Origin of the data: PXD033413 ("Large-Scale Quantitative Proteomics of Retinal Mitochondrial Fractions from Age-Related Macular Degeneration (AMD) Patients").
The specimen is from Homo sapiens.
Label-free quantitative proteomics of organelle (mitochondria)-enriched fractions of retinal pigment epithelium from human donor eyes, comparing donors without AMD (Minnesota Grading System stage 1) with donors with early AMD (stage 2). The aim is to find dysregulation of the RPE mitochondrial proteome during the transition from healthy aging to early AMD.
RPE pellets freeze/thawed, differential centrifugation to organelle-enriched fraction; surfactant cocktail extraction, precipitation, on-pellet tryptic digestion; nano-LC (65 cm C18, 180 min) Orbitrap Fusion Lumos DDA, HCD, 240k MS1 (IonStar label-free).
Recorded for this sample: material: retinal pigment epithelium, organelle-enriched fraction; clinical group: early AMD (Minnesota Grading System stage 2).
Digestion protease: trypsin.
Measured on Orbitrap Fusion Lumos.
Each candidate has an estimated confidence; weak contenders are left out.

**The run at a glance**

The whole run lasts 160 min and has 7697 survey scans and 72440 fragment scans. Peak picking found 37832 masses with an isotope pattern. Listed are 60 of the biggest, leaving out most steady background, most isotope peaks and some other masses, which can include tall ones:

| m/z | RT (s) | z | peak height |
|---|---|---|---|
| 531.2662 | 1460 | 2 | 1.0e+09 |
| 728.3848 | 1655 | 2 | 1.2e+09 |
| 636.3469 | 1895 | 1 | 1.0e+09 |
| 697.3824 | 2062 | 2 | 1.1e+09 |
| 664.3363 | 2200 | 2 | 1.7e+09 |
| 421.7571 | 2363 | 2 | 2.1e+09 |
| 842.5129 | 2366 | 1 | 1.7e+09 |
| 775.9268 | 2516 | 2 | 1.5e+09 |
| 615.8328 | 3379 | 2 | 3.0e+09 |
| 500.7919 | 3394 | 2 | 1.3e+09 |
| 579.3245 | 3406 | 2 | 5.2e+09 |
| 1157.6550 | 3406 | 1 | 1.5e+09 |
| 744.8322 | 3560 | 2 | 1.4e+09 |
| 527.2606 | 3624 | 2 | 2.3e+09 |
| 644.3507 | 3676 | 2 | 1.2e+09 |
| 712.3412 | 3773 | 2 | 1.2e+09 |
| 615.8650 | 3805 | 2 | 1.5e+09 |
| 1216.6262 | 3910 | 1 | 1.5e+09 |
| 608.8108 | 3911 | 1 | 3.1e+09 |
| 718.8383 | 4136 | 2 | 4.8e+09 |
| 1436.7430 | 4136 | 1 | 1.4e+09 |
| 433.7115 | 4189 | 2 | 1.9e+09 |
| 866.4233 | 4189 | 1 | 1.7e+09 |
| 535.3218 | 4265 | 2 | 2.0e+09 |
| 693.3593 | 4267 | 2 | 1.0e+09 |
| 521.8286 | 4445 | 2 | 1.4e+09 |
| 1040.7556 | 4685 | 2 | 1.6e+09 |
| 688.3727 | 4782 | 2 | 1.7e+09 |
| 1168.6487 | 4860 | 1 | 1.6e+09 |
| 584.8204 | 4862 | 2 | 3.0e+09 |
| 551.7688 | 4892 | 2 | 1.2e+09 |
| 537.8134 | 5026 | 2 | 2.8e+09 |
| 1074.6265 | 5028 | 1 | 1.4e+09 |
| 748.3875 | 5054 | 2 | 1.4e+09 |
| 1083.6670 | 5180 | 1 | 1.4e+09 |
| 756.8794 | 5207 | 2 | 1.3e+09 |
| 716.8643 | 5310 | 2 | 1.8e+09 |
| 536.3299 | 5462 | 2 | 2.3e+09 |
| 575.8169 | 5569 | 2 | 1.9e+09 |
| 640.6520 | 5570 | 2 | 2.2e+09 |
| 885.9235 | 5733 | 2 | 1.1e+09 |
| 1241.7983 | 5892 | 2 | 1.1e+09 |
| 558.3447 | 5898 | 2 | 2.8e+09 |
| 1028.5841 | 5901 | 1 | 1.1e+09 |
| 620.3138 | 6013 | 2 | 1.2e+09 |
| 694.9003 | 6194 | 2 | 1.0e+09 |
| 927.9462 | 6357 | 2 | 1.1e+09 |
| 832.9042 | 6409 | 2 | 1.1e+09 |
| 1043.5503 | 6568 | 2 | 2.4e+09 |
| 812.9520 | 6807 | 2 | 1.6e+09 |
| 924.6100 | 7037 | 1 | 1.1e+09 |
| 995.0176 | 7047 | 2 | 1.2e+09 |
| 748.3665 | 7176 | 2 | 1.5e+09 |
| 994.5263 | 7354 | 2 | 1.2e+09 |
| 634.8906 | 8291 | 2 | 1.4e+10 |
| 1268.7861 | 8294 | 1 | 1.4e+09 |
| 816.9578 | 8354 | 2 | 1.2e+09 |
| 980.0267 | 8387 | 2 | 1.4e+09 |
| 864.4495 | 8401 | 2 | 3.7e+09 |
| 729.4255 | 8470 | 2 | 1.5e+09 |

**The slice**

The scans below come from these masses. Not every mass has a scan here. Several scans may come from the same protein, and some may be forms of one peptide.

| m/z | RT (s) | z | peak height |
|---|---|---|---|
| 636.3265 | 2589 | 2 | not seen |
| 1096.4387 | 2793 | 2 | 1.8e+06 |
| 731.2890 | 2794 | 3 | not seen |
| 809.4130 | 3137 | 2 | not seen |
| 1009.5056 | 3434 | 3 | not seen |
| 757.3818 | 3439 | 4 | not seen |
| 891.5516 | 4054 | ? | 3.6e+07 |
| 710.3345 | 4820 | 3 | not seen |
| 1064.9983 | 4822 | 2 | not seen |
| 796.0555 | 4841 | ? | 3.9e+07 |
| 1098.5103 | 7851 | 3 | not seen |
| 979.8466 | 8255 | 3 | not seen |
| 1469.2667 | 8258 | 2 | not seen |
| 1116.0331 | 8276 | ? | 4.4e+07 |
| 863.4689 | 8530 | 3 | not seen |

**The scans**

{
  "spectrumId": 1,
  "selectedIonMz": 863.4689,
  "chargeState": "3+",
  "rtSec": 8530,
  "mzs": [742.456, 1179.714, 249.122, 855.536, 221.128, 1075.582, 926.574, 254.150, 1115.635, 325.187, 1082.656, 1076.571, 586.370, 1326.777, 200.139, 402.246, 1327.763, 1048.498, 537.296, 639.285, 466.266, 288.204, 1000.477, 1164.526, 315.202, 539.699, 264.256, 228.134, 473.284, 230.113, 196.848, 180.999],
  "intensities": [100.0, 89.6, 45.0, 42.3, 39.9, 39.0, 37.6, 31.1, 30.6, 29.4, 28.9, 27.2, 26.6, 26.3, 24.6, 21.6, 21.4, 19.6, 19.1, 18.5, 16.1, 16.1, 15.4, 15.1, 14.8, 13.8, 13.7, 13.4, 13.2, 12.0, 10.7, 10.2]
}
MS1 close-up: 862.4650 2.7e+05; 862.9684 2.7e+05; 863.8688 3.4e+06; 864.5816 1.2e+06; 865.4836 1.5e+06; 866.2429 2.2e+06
Possible peptides:
1. TFIPGQGNNAYVFPGVALGVIAGGIR - highly likely, 90%
Interpreted peaks: 221.128 [a2]; 228.134 [internal-GVA]; 249.122 [b2]; 254.150 [internal-PGV]; 288.204 [y2]; 325.187 [internal-PGVA]; 402.246 [y4]; 473.284 [y5]; 586.370 [y6]; 742.456 [y8]; 855.536 [y9]; 926.574 [y10]; 1000.477 [b10]; 1082.656 [y12]; 1179.714 [y13]; 1326.777 [y14]

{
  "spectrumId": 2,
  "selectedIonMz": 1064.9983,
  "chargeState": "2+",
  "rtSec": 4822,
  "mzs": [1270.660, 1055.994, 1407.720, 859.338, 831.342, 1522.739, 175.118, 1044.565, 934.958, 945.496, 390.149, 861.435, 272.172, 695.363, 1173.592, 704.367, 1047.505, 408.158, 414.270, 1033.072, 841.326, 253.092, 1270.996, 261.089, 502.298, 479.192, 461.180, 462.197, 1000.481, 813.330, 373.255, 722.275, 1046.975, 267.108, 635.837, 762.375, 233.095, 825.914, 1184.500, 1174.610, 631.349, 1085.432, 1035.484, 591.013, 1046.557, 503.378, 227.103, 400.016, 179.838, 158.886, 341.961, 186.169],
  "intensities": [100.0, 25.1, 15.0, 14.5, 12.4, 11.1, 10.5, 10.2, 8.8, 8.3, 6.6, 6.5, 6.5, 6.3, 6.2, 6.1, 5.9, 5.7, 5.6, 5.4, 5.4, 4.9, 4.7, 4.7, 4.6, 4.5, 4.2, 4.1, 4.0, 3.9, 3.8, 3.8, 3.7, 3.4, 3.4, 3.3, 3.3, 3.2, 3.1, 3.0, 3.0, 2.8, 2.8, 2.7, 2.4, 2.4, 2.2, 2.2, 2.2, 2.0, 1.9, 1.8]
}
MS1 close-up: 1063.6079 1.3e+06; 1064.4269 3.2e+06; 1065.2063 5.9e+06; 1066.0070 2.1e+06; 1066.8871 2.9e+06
Possible peptides:
1. EMFAQDHPEVNSLEEVVR - almost certain, 99%
Interpreted peaks: 175.118 [y1]; 227.103 [internal-PE]; 233.095 [a2]; 253.092 [internal-DH]; 261.089 [b2]; 373.255 [y3]; 390.149 [b3-H2O]; 408.158 [b3]; 461.180 [b4-H2O]; 462.197 [internal-FAQD]; 479.192 [b4]; 502.298 [y4]; 635.837 [y11 2+]; 695.363 [y12-H2O 2+]; 704.367 [y12 2+]; 722.275 [b6]; 825.914 [y14 2+]; 831.342 [a7]; 841.326 [b7-H2O]; 859.338 [b7]; 934.958 [y16 2+]; 945.496 [y8]; 1000.481 [y17 2+]; 1044.565 [y9]; 1055.994 [prec-H2O 2+]; 1085.432 [b9]; 1184.500 [b10]; 1270.660 [y11]; 1407.720 [y12]; 1522.739 [y13]

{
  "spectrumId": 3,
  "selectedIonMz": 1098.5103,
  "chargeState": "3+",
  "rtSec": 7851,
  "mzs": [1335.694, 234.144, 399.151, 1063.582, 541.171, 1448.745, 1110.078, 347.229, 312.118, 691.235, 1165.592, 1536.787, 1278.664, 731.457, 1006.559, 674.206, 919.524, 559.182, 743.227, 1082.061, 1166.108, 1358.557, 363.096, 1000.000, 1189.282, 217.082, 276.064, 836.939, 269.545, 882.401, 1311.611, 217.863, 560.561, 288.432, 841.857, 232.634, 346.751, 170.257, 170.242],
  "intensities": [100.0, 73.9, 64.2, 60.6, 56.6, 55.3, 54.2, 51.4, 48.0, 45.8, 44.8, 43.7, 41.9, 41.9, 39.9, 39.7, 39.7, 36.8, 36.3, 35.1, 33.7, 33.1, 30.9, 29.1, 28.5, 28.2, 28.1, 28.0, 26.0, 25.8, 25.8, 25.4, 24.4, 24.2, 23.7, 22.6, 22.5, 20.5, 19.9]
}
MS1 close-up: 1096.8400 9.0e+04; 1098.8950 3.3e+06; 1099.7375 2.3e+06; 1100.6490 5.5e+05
Possible peptides: unidentified

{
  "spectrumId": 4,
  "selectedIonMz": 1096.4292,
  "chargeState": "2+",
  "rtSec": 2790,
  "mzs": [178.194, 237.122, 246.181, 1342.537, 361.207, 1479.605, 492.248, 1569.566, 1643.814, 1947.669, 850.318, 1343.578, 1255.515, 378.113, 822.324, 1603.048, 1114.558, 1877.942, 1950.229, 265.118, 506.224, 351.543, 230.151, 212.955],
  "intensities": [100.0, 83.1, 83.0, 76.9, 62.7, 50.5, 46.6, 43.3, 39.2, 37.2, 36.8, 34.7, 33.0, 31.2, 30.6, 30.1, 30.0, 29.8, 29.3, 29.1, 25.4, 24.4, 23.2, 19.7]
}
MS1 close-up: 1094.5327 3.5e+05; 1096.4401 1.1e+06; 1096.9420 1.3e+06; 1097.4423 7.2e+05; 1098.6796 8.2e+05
Possible peptides:
1. TYEGMMHSSC[Carbamidomethyl]QQEMMDVK - highly likely, 90%
Interpreted peaks: 237.122 [a2]; 246.181 [y2]; 265.118 [b2]; 361.207 [y3]; 378.113 [internal-MMD]; 492.248 [y4]; 822.324 [a7]; 850.318 [b7]; 1255.515 [y10]; 1342.537 [y11]; 1479.605 [y12]; 1569.566 [b13]

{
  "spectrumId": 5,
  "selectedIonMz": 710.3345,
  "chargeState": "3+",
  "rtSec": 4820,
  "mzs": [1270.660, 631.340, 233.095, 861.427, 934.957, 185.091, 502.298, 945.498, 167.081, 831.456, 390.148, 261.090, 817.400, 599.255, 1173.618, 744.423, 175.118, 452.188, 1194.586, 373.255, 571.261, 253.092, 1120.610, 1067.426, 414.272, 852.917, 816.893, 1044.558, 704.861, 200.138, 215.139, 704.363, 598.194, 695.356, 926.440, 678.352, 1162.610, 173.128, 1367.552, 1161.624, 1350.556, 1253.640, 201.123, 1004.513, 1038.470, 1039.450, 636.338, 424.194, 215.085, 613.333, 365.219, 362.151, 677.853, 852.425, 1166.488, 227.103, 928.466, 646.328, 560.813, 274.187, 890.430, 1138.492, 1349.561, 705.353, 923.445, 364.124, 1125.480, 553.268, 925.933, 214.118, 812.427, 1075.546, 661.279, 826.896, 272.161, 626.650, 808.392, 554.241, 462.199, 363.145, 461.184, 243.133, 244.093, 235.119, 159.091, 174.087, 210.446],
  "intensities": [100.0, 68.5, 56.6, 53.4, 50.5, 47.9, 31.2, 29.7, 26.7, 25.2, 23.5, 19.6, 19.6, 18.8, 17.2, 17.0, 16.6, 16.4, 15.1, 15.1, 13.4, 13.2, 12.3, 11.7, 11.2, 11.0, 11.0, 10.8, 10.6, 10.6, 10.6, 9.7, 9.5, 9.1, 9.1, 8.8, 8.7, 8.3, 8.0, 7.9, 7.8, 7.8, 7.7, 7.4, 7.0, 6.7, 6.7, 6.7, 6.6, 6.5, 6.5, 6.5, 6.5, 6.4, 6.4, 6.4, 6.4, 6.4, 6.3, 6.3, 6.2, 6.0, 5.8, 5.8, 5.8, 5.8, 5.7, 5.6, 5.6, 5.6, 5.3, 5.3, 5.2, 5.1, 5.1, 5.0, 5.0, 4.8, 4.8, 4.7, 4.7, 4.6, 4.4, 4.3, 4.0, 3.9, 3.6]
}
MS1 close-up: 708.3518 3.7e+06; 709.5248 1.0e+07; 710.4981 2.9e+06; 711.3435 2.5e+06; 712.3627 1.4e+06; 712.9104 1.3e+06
Same neutral mass as scan 2, at another charge and at about the same time. The peaks in common include that scan's y1, y3, y4, y8, y9, y11, y12 2+ and y16 2+.
Possible peptides:
1. EMFAQDHPEVNSLEEVVR - almost certain, 99%
Interpreted peaks: 173.128 [internal-SL-CO]; 175.118 [y1]; 201.123 [internal-SL]; 214.118 [internal-VN]; 215.139 [internal-LE-CO]; 227.103 [internal-PE]; 233.095 [a2]; 235.119 [internal-HP]; 243.133 [internal-LE]; 244.093 [internal-QD]; 253.092 [internal-DH]; 261.090 [b2]; 274.187 [y2]; 373.255 [y3]; 390.148 [b3-H2O]; 452.188 [internal-AQDH]; 461.184 [b4-H2O]; 462.199 [internal-FAQD]; 502.298 [y4]; 613.333 [y5-H2O]; 631.340 [y5]; 695.356 [y12-H2O 2+]; 704.363 [y12 2+]; 704.861 [y12 2+ isotope]; 744.423 [y6]; 816.893 [y14-H2O 2+]; 817.400 [y14-NH3 2+]; 831.456 [y7]; 852.425 [y15-H2O 2+]; 852.917 [y15-NH3 2+]; 861.427 [y15 2+]; 926.440 [y16-NH3 2+]; 928.466 [y8-NH3]; 934.957 [y16 2+]; 945.498 [y8]; 1044.558 [y9]; 1067.426 [b9-H2O]; 1166.488 [b10-H2O]; 1173.618 [y10]; 1253.640 [y11-NH3]; 1270.660 [y11]

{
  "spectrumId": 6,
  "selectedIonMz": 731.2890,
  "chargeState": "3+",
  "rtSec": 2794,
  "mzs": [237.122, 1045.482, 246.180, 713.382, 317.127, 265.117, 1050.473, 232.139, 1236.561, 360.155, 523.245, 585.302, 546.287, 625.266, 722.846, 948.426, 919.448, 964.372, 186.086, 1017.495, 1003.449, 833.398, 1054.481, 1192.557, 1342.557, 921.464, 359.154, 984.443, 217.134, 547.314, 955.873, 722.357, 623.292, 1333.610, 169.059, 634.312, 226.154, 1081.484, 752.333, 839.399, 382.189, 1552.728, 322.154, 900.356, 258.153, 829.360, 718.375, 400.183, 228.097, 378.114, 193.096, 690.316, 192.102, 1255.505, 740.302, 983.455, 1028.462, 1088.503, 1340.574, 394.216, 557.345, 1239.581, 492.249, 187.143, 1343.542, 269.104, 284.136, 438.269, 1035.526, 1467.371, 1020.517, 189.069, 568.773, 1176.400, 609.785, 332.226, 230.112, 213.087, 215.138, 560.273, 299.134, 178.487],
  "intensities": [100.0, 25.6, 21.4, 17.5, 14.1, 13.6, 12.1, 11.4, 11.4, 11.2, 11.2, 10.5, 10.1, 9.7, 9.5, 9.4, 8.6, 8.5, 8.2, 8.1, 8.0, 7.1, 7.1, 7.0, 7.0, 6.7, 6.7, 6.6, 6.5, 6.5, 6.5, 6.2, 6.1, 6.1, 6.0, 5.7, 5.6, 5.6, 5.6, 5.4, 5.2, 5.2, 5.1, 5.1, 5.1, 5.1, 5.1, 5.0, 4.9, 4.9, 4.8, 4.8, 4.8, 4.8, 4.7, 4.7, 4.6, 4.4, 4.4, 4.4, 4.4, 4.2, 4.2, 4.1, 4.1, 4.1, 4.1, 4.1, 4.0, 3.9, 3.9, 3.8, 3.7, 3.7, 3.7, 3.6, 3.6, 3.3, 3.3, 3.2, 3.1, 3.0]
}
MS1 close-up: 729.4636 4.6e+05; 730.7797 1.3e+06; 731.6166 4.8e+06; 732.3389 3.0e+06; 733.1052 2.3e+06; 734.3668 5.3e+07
The same neutral mass as scan 4, in a different charge state and at about the same time. Recurring here: scan 4's b2, y2, y4, y10 and y11.
Possible peptides:
1. TYEGMMHSSC[Carbamidomethyl]QQEMMDVK - highly likely, 90%
Interpreted peaks: 237.122 [a2]; 246.180 [y2]; 265.117 [b2]; 378.114 [internal-MMD]; 492.249 [y4]; 623.292 [y5]; 740.302 [y12 2+]; 752.333 [y6]; 955.873 [y16-NH3 2+]; 964.372 [y16 2+]; 1255.505 [y10]; 1342.557 [y11]

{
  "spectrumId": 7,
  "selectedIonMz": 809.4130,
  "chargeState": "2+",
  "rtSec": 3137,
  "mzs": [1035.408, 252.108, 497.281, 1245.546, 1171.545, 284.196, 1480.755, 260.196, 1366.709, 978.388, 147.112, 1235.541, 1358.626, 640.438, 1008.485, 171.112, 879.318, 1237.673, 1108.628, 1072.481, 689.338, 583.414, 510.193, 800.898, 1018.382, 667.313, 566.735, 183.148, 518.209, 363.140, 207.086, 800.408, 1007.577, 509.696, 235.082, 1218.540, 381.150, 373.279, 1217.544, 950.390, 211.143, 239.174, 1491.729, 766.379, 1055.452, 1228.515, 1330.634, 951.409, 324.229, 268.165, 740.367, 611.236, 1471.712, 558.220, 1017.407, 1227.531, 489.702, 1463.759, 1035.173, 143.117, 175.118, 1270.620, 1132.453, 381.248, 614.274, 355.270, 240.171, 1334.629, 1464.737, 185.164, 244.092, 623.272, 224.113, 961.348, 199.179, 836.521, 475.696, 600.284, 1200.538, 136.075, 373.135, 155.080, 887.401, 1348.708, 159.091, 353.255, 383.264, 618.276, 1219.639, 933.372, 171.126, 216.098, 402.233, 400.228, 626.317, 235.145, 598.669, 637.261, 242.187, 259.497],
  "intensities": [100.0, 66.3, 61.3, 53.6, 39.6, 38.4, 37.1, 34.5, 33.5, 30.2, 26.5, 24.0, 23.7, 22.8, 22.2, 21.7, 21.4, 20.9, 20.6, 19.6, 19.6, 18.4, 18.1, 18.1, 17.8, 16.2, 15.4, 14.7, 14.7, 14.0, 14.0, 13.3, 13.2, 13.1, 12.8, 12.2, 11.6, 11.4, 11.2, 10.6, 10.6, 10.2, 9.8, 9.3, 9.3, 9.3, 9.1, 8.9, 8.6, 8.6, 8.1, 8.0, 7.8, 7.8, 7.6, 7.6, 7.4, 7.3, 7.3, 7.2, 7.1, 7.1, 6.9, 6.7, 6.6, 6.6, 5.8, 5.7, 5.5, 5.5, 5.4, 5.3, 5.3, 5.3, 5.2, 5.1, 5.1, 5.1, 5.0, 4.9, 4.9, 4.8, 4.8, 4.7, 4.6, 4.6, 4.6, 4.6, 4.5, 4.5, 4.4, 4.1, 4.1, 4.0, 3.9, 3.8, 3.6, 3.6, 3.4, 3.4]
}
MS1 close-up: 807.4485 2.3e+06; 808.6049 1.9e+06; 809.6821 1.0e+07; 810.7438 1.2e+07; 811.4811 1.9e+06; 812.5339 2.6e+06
Possible peptides:
1. HNEETGD[Dehydrated]NVGPLIIK - highly likely, 85%
Interpreted peaks: 147.112 [y1]; 155.080 [internal-GP]; 183.148 [internal-PL-CO]; 211.143 [internal-PL]; 216.098 [internal-NE-CO]; 224.113 [a2]; 235.082 [b2-NH3]; 242.187 [y2-H2O]; 244.092 [internal-NE]; 252.108 [b2]; 260.196 [y2]; 268.165 [internal-GPL]; 324.229 [internal-PLI]; 355.270 [y3-H2O]; 363.140 [b3-H2O]; 373.135 [internal-NEE]; 373.279 [y3]; 381.150 [b3]; 381.248 [internal-GPLI]; 489.702 [b9 2+]; 509.696 [b10-NH3 2+]; 510.193 [b4]; 518.209 [b10 2+]; 558.220 [b11-NH3 2+]; 566.735 [b11 2+]; 583.414 [y5]; 611.236 [b5]; 614.274 [b12-H2O 2+]; 623.272 [b12 2+]; 640.438 [y6]; 800.408 [prec-H2O 2+]; 800.898 [prec-NH3 2+]; 836.521 [y8-NH3]; 879.318 [b8]; 950.390 [a9]; 961.348 [b9-NH3]; 978.388 [b9]; 1007.577 [y10]; 1017.407 [b10-H2O]; 1018.382 [b10-NH3]; 1035.408 [b10]; 1108.628 [y11]; 1132.453 [b11]; 1217.544 [a12]; 1218.540 [a12 isotope]; 1227.531 [b12-H2O]; 1228.515 [b12-NH3]; 1237.673 [y12]; 1245.546 [b12]; 1330.634 [a13]; 1348.708 [y13-H2O]; 1358.626 [b13]; 1366.709 [y13]; 1471.712 [b14]; 1480.755 [y14]

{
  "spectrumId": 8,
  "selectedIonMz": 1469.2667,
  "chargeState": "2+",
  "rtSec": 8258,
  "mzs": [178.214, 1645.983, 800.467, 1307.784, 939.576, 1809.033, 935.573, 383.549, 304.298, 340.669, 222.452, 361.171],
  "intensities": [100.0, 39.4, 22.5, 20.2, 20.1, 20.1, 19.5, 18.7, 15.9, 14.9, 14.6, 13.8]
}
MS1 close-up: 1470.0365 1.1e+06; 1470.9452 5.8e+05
Possible peptides:
1. MAVDQDWPSVYPVAAPFKPSAVPLPVR - about even, 60%
Interpreted peaks: 935.573 [y9]; 1307.784 [y12]; 1645.983 [y16]; 1809.033 [y17]

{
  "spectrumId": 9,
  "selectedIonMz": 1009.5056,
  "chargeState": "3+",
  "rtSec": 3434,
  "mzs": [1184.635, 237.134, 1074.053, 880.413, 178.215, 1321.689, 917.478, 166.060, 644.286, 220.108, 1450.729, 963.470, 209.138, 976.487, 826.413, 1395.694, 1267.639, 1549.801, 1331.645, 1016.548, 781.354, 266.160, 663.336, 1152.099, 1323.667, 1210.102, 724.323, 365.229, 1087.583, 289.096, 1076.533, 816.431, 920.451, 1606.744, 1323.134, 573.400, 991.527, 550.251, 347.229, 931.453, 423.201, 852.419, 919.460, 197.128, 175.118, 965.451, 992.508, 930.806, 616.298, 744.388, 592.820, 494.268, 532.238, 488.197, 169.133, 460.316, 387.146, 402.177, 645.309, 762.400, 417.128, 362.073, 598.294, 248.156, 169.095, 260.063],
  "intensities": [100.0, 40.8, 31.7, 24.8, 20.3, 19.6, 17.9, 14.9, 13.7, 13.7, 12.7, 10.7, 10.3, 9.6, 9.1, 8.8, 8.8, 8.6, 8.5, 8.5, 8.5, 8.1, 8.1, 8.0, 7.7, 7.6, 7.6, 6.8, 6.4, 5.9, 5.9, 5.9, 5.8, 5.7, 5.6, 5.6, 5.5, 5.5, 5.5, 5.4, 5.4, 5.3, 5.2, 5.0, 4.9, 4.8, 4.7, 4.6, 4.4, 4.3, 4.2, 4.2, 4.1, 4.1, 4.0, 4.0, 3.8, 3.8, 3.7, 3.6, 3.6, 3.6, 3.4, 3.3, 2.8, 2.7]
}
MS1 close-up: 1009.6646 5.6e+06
Possible peptides:
1. VHKEDDGVPVIC[Carbamidomethyl]QVEHPAVTGNLQTQR - almost certain, 99%
Interpreted peaks: 169.095 [internal-PA]; 169.133 [internal-VP-CO]; 175.118 [y1]; 197.128 [internal-VP]; 209.138 [a2]; 237.134 [b2]; 266.160 [internal-HK]; 289.096 [internal-C[Carbamidomethyl]Q]; 365.229 [b3]; 402.177 [internal-IC[Carbamidomethyl]Q]; 488.197 [internal-KEDD]; 494.268 [b4]; 592.820 [y11 2+]; 724.323 [b6]; 816.431 [y7]; 852.419 [a8]; 880.413 [b8]; 917.478 [y8]; 976.487 [y26 3+]; 1016.548 [y9]; 1074.053 [y19 2+]; 1076.533 [b10]; 1087.583 [y10]; 1152.099 [y21 2+]; 1184.635 [y11]; 1321.689 [y12]; 1323.134 [y24-NH3 2+]; 1331.645 [y24 2+]; 1395.694 [y25 2+]; 1450.729 [y13]; 1549.801 [y14]

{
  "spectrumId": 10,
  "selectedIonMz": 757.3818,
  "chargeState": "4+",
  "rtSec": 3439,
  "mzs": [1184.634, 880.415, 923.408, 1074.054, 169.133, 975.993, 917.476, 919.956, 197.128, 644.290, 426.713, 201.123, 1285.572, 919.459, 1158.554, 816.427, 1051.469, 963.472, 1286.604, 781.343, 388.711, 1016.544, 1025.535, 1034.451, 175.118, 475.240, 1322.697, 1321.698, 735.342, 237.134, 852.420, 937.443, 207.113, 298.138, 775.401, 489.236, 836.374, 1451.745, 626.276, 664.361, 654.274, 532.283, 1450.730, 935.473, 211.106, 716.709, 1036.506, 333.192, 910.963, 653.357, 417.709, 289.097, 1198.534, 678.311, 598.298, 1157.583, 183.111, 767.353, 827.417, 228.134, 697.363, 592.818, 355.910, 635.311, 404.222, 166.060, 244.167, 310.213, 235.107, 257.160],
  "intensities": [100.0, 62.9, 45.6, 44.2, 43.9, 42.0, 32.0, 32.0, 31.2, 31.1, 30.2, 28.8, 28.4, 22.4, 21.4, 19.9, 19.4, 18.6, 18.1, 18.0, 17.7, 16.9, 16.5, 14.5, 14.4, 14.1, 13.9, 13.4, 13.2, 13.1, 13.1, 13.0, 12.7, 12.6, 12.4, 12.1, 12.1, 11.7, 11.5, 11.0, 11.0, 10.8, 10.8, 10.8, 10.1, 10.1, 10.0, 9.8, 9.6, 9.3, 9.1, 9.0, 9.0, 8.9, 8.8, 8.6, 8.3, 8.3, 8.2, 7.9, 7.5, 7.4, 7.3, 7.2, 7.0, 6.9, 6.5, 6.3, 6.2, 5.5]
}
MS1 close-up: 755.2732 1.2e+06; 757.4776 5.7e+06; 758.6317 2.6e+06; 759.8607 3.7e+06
The same neutral mass as scan 9, at another charge and at about the same time. Recurring here: that scan's y7, y8, y9, y11, y11 2+, y12, y13 and y19 2+.
Possible peptides:
1. VHKEDDGVPVIC[Carbamidomethyl]QVEHPAVTGNLQTQR - almost certain, 99%
Interpreted peaks: 175.118 [y1]; 237.134 [b2]; 310.213 [internal-PVI]; 404.222 [y3]; 489.236 [b9 2+]; 532.283 [y4]; 592.818 [y11 2+]; 598.298 [internal-PVIC[Carbamidomethyl]Q]; 697.363 [internal-PVIC[Carbamidomethyl]QV]; 775.401 [y14 2+]; 781.343 [b7]; 816.427 [y7]; 852.420 [a8]; 880.415 [b8]; 917.476 [y8]; 919.459 [y16 2+]; 919.956 [y16 2+ isotope]; 975.993 [y17 2+]; 1016.544 [y9]; 1025.535 [y18 2+]; 1074.054 [y19 2+]; 1184.634 [y11]; 1321.698 [y12]; 1322.697 [y12 isotope]; 1450.730 [y13]; 1451.745 [y13 isotope]

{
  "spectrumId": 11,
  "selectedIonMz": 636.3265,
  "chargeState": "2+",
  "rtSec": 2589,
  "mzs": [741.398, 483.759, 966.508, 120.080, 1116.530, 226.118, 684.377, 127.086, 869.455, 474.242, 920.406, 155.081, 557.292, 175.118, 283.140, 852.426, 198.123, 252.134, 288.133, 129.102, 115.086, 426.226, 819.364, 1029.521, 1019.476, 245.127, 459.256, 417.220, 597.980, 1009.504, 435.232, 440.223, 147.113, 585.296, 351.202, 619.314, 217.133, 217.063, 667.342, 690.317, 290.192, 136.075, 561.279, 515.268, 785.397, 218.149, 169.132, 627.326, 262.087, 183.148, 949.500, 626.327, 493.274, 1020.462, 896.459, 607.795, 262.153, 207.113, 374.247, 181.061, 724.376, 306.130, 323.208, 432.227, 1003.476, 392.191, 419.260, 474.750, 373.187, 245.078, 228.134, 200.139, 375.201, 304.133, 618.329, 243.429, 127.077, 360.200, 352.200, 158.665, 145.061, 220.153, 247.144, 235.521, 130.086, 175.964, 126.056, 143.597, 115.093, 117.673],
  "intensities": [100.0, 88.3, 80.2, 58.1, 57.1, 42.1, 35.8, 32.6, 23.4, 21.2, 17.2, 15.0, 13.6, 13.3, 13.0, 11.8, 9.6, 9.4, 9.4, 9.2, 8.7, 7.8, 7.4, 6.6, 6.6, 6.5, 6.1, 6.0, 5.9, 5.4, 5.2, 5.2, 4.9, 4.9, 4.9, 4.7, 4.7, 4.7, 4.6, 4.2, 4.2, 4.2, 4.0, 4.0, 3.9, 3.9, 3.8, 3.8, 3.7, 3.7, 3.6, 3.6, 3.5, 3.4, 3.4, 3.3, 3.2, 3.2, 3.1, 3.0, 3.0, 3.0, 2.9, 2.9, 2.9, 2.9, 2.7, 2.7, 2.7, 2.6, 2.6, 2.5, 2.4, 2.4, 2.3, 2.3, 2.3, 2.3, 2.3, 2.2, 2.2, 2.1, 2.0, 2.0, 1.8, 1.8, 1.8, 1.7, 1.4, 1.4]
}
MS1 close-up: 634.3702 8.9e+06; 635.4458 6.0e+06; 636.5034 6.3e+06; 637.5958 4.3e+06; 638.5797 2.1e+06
Possible peptides:
1. ASFPQGPIGGANR - almost certain, 99%
Interpreted peaks: 120.080 [F immonium]; 127.086 [internal-GP-CO]; 155.081 [internal-GP]; 175.118 [y1]; 198.123 [internal-PQ-CO]; 217.133 [internal-FP-CO]; 226.118 [internal-PQ]; 228.134 [internal-IGG]; 245.127 [internal-FP]; 283.140 [internal-PQG]; 288.133 [b3-H2O]; 360.200 [y3]; 373.187 [internal-FPQ]; 417.220 [y4]; 435.232 [y9 2+]; 474.242 [y5]; 483.759 [y10 2+]; 493.274 [internal-PQGPI]; 557.292 [y11 2+]; 627.326 [prec-H2O 2+]; 684.377 [y7]; 724.376 [y8-NH3]; 741.398 [y8]; 852.426 [y9-NH3]; 869.455 [y9]; 966.508 [y10]

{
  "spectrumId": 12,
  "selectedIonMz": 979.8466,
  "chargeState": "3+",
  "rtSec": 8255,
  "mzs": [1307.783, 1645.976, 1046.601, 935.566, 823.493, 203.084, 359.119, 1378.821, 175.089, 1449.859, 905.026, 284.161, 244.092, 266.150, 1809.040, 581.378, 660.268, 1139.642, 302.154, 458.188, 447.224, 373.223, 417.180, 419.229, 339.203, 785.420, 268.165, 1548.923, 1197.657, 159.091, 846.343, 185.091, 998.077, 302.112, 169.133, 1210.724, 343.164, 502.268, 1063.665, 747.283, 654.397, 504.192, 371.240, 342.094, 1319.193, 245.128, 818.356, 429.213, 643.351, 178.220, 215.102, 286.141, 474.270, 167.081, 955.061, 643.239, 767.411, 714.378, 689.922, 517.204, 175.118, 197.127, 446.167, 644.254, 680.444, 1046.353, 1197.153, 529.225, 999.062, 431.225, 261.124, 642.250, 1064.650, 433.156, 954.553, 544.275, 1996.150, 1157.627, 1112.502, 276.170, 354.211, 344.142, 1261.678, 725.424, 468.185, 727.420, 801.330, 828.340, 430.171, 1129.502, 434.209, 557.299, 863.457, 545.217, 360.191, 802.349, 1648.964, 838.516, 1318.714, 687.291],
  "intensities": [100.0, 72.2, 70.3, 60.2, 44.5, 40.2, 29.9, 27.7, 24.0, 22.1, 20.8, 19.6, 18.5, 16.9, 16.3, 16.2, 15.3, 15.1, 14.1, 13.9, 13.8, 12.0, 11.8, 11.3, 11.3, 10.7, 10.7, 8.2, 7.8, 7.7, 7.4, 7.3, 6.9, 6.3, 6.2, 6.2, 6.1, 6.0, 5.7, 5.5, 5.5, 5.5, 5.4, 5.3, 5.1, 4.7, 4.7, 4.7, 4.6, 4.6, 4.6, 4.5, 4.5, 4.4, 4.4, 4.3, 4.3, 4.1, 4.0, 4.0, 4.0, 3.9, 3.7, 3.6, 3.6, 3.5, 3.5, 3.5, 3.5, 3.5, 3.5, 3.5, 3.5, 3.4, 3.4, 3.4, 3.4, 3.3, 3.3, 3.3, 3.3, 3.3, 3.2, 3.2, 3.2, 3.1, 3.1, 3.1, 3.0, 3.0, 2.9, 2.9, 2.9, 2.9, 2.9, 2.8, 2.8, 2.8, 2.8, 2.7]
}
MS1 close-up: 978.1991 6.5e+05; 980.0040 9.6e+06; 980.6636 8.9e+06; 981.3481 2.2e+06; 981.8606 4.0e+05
Possible peptides:
1. MAVDQDWPSVYPVAAPFKPSAVPLPVR - almost certain, 99%
Interpreted peaks: 159.091 [W immonium]; 167.081 [internal-PS-H2O]; 169.133 [internal-PV-CO]; 175.089 [a2]; 175.118 [y1]; 185.091 [internal-PS]; 197.127 [internal-PV]; 203.084 [b2]; 215.102 [internal-VD]; 244.092 [internal-DQ]; 245.128 [internal-PF]; 261.124 [internal-YP]; 266.150 [internal-PSV-H2O]; 268.165 [internal-PVA]; 276.170 [internal-FK]; 284.161 [internal-PSV]; 286.141 [internal-AVD]; 302.112 [internal-DW]; 302.154 [b3]; 339.203 [internal-PVAA]; 343.164 [internal-VDQ]; 354.211 [y3-NH3]; 359.119 [internal-DQD]; 360.191 [internal-VYP]; 371.240 [y3]; 373.223 [internal-PFK]; 417.180 [b4]; 430.171 [internal-QDW]; 447.224 [internal-PSVY]; 458.188 [internal-VDQD]; 544.275 [internal-PSVYP]; 581.378 [y5]; 642.250 [b6-H2O]; 643.239 [b6-NH3]; 654.397 [y12 2+]; 660.268 [b6]; 680.444 [y6]; 689.922 [y13 2+]; 725.424 [y14 2+]; 818.356 [a7]; 823.493 [y16 2+]; 828.340 [b7-H2O]; 838.516 [y8]; 846.343 [b7]; 905.026 [y17 2+]; 935.566 [y9]; 954.553 [y18 2+]; 955.061 [y18 2+ isotope]; 998.077 [y19 2+]; 1046.601 [y20 2+]; 1063.665 [y10]; 1129.502 [b10]; 1139.642 [y21 2+]; 1197.153 [y22 2+]; 1197.657 [y22 2+ isotope]; 1210.724 [y11]; 1307.783 [y12]; 1378.821 [y13]; 1449.859 [y14]; 1548.923 [y15]; 1645.976 [y16]; 1809.040 [y17]

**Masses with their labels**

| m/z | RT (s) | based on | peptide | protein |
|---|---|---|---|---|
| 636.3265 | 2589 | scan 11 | ASFPQGPIGGANR | LYPLA1 |
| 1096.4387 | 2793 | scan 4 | TYEGMMHSSC[Carbamidomethyl]QQEMMDVK | LYPLA1 |
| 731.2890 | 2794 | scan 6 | TYEGMMHSSC[Carbamidomethyl]QQEMMDVK | LYPLA1 |
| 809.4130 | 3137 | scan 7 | HNEETGD[Dehydrated]NVGPLIIK | CISD1 |
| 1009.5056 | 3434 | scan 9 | VHKEDDGVPVIC[Carbamidomethyl]QVEHPAVTGNLQTQR | CADM1 |
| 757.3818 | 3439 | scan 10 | VHKEDDGVPVIC[Carbamidomethyl]QVEHPAVTGNLQTQR | CADM1 |
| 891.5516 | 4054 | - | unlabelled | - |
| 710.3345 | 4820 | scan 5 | EMFAQDHPEVNSLEEVVR | ME3 |
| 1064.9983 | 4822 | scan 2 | EMFAQDHPEVNSLEEVVR | ME3 |
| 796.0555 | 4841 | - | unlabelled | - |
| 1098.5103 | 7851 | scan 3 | unlabelled | - |
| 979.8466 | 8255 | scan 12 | MAVDQDWPSVYPVAAPFKPSAVPLPVR | MRPS35 |
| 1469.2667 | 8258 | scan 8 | MAVDQDWPSVYPVAAPFKPSAVPLPVR (uncertain) | MRPS35, if the peptide is right |
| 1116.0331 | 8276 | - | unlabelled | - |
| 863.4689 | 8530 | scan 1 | TFIPGQGNNAYVFPGVALGVIAGGIR | ME3 |

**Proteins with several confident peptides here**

- Scans 1, 2 and 5: 2 peptides of NADP-dependent malic enzyme, mitochondrial (ME3, Q16798). These scans cover residues 387-404 and 481-506 of its 604 residues.
- Scans 4, 6 and 11: 2 peptides of Acyl-protein thioesterase 1 (LYPLA1, O75608). These scans cover residues 150-162 and 202-219 of its 230 residues.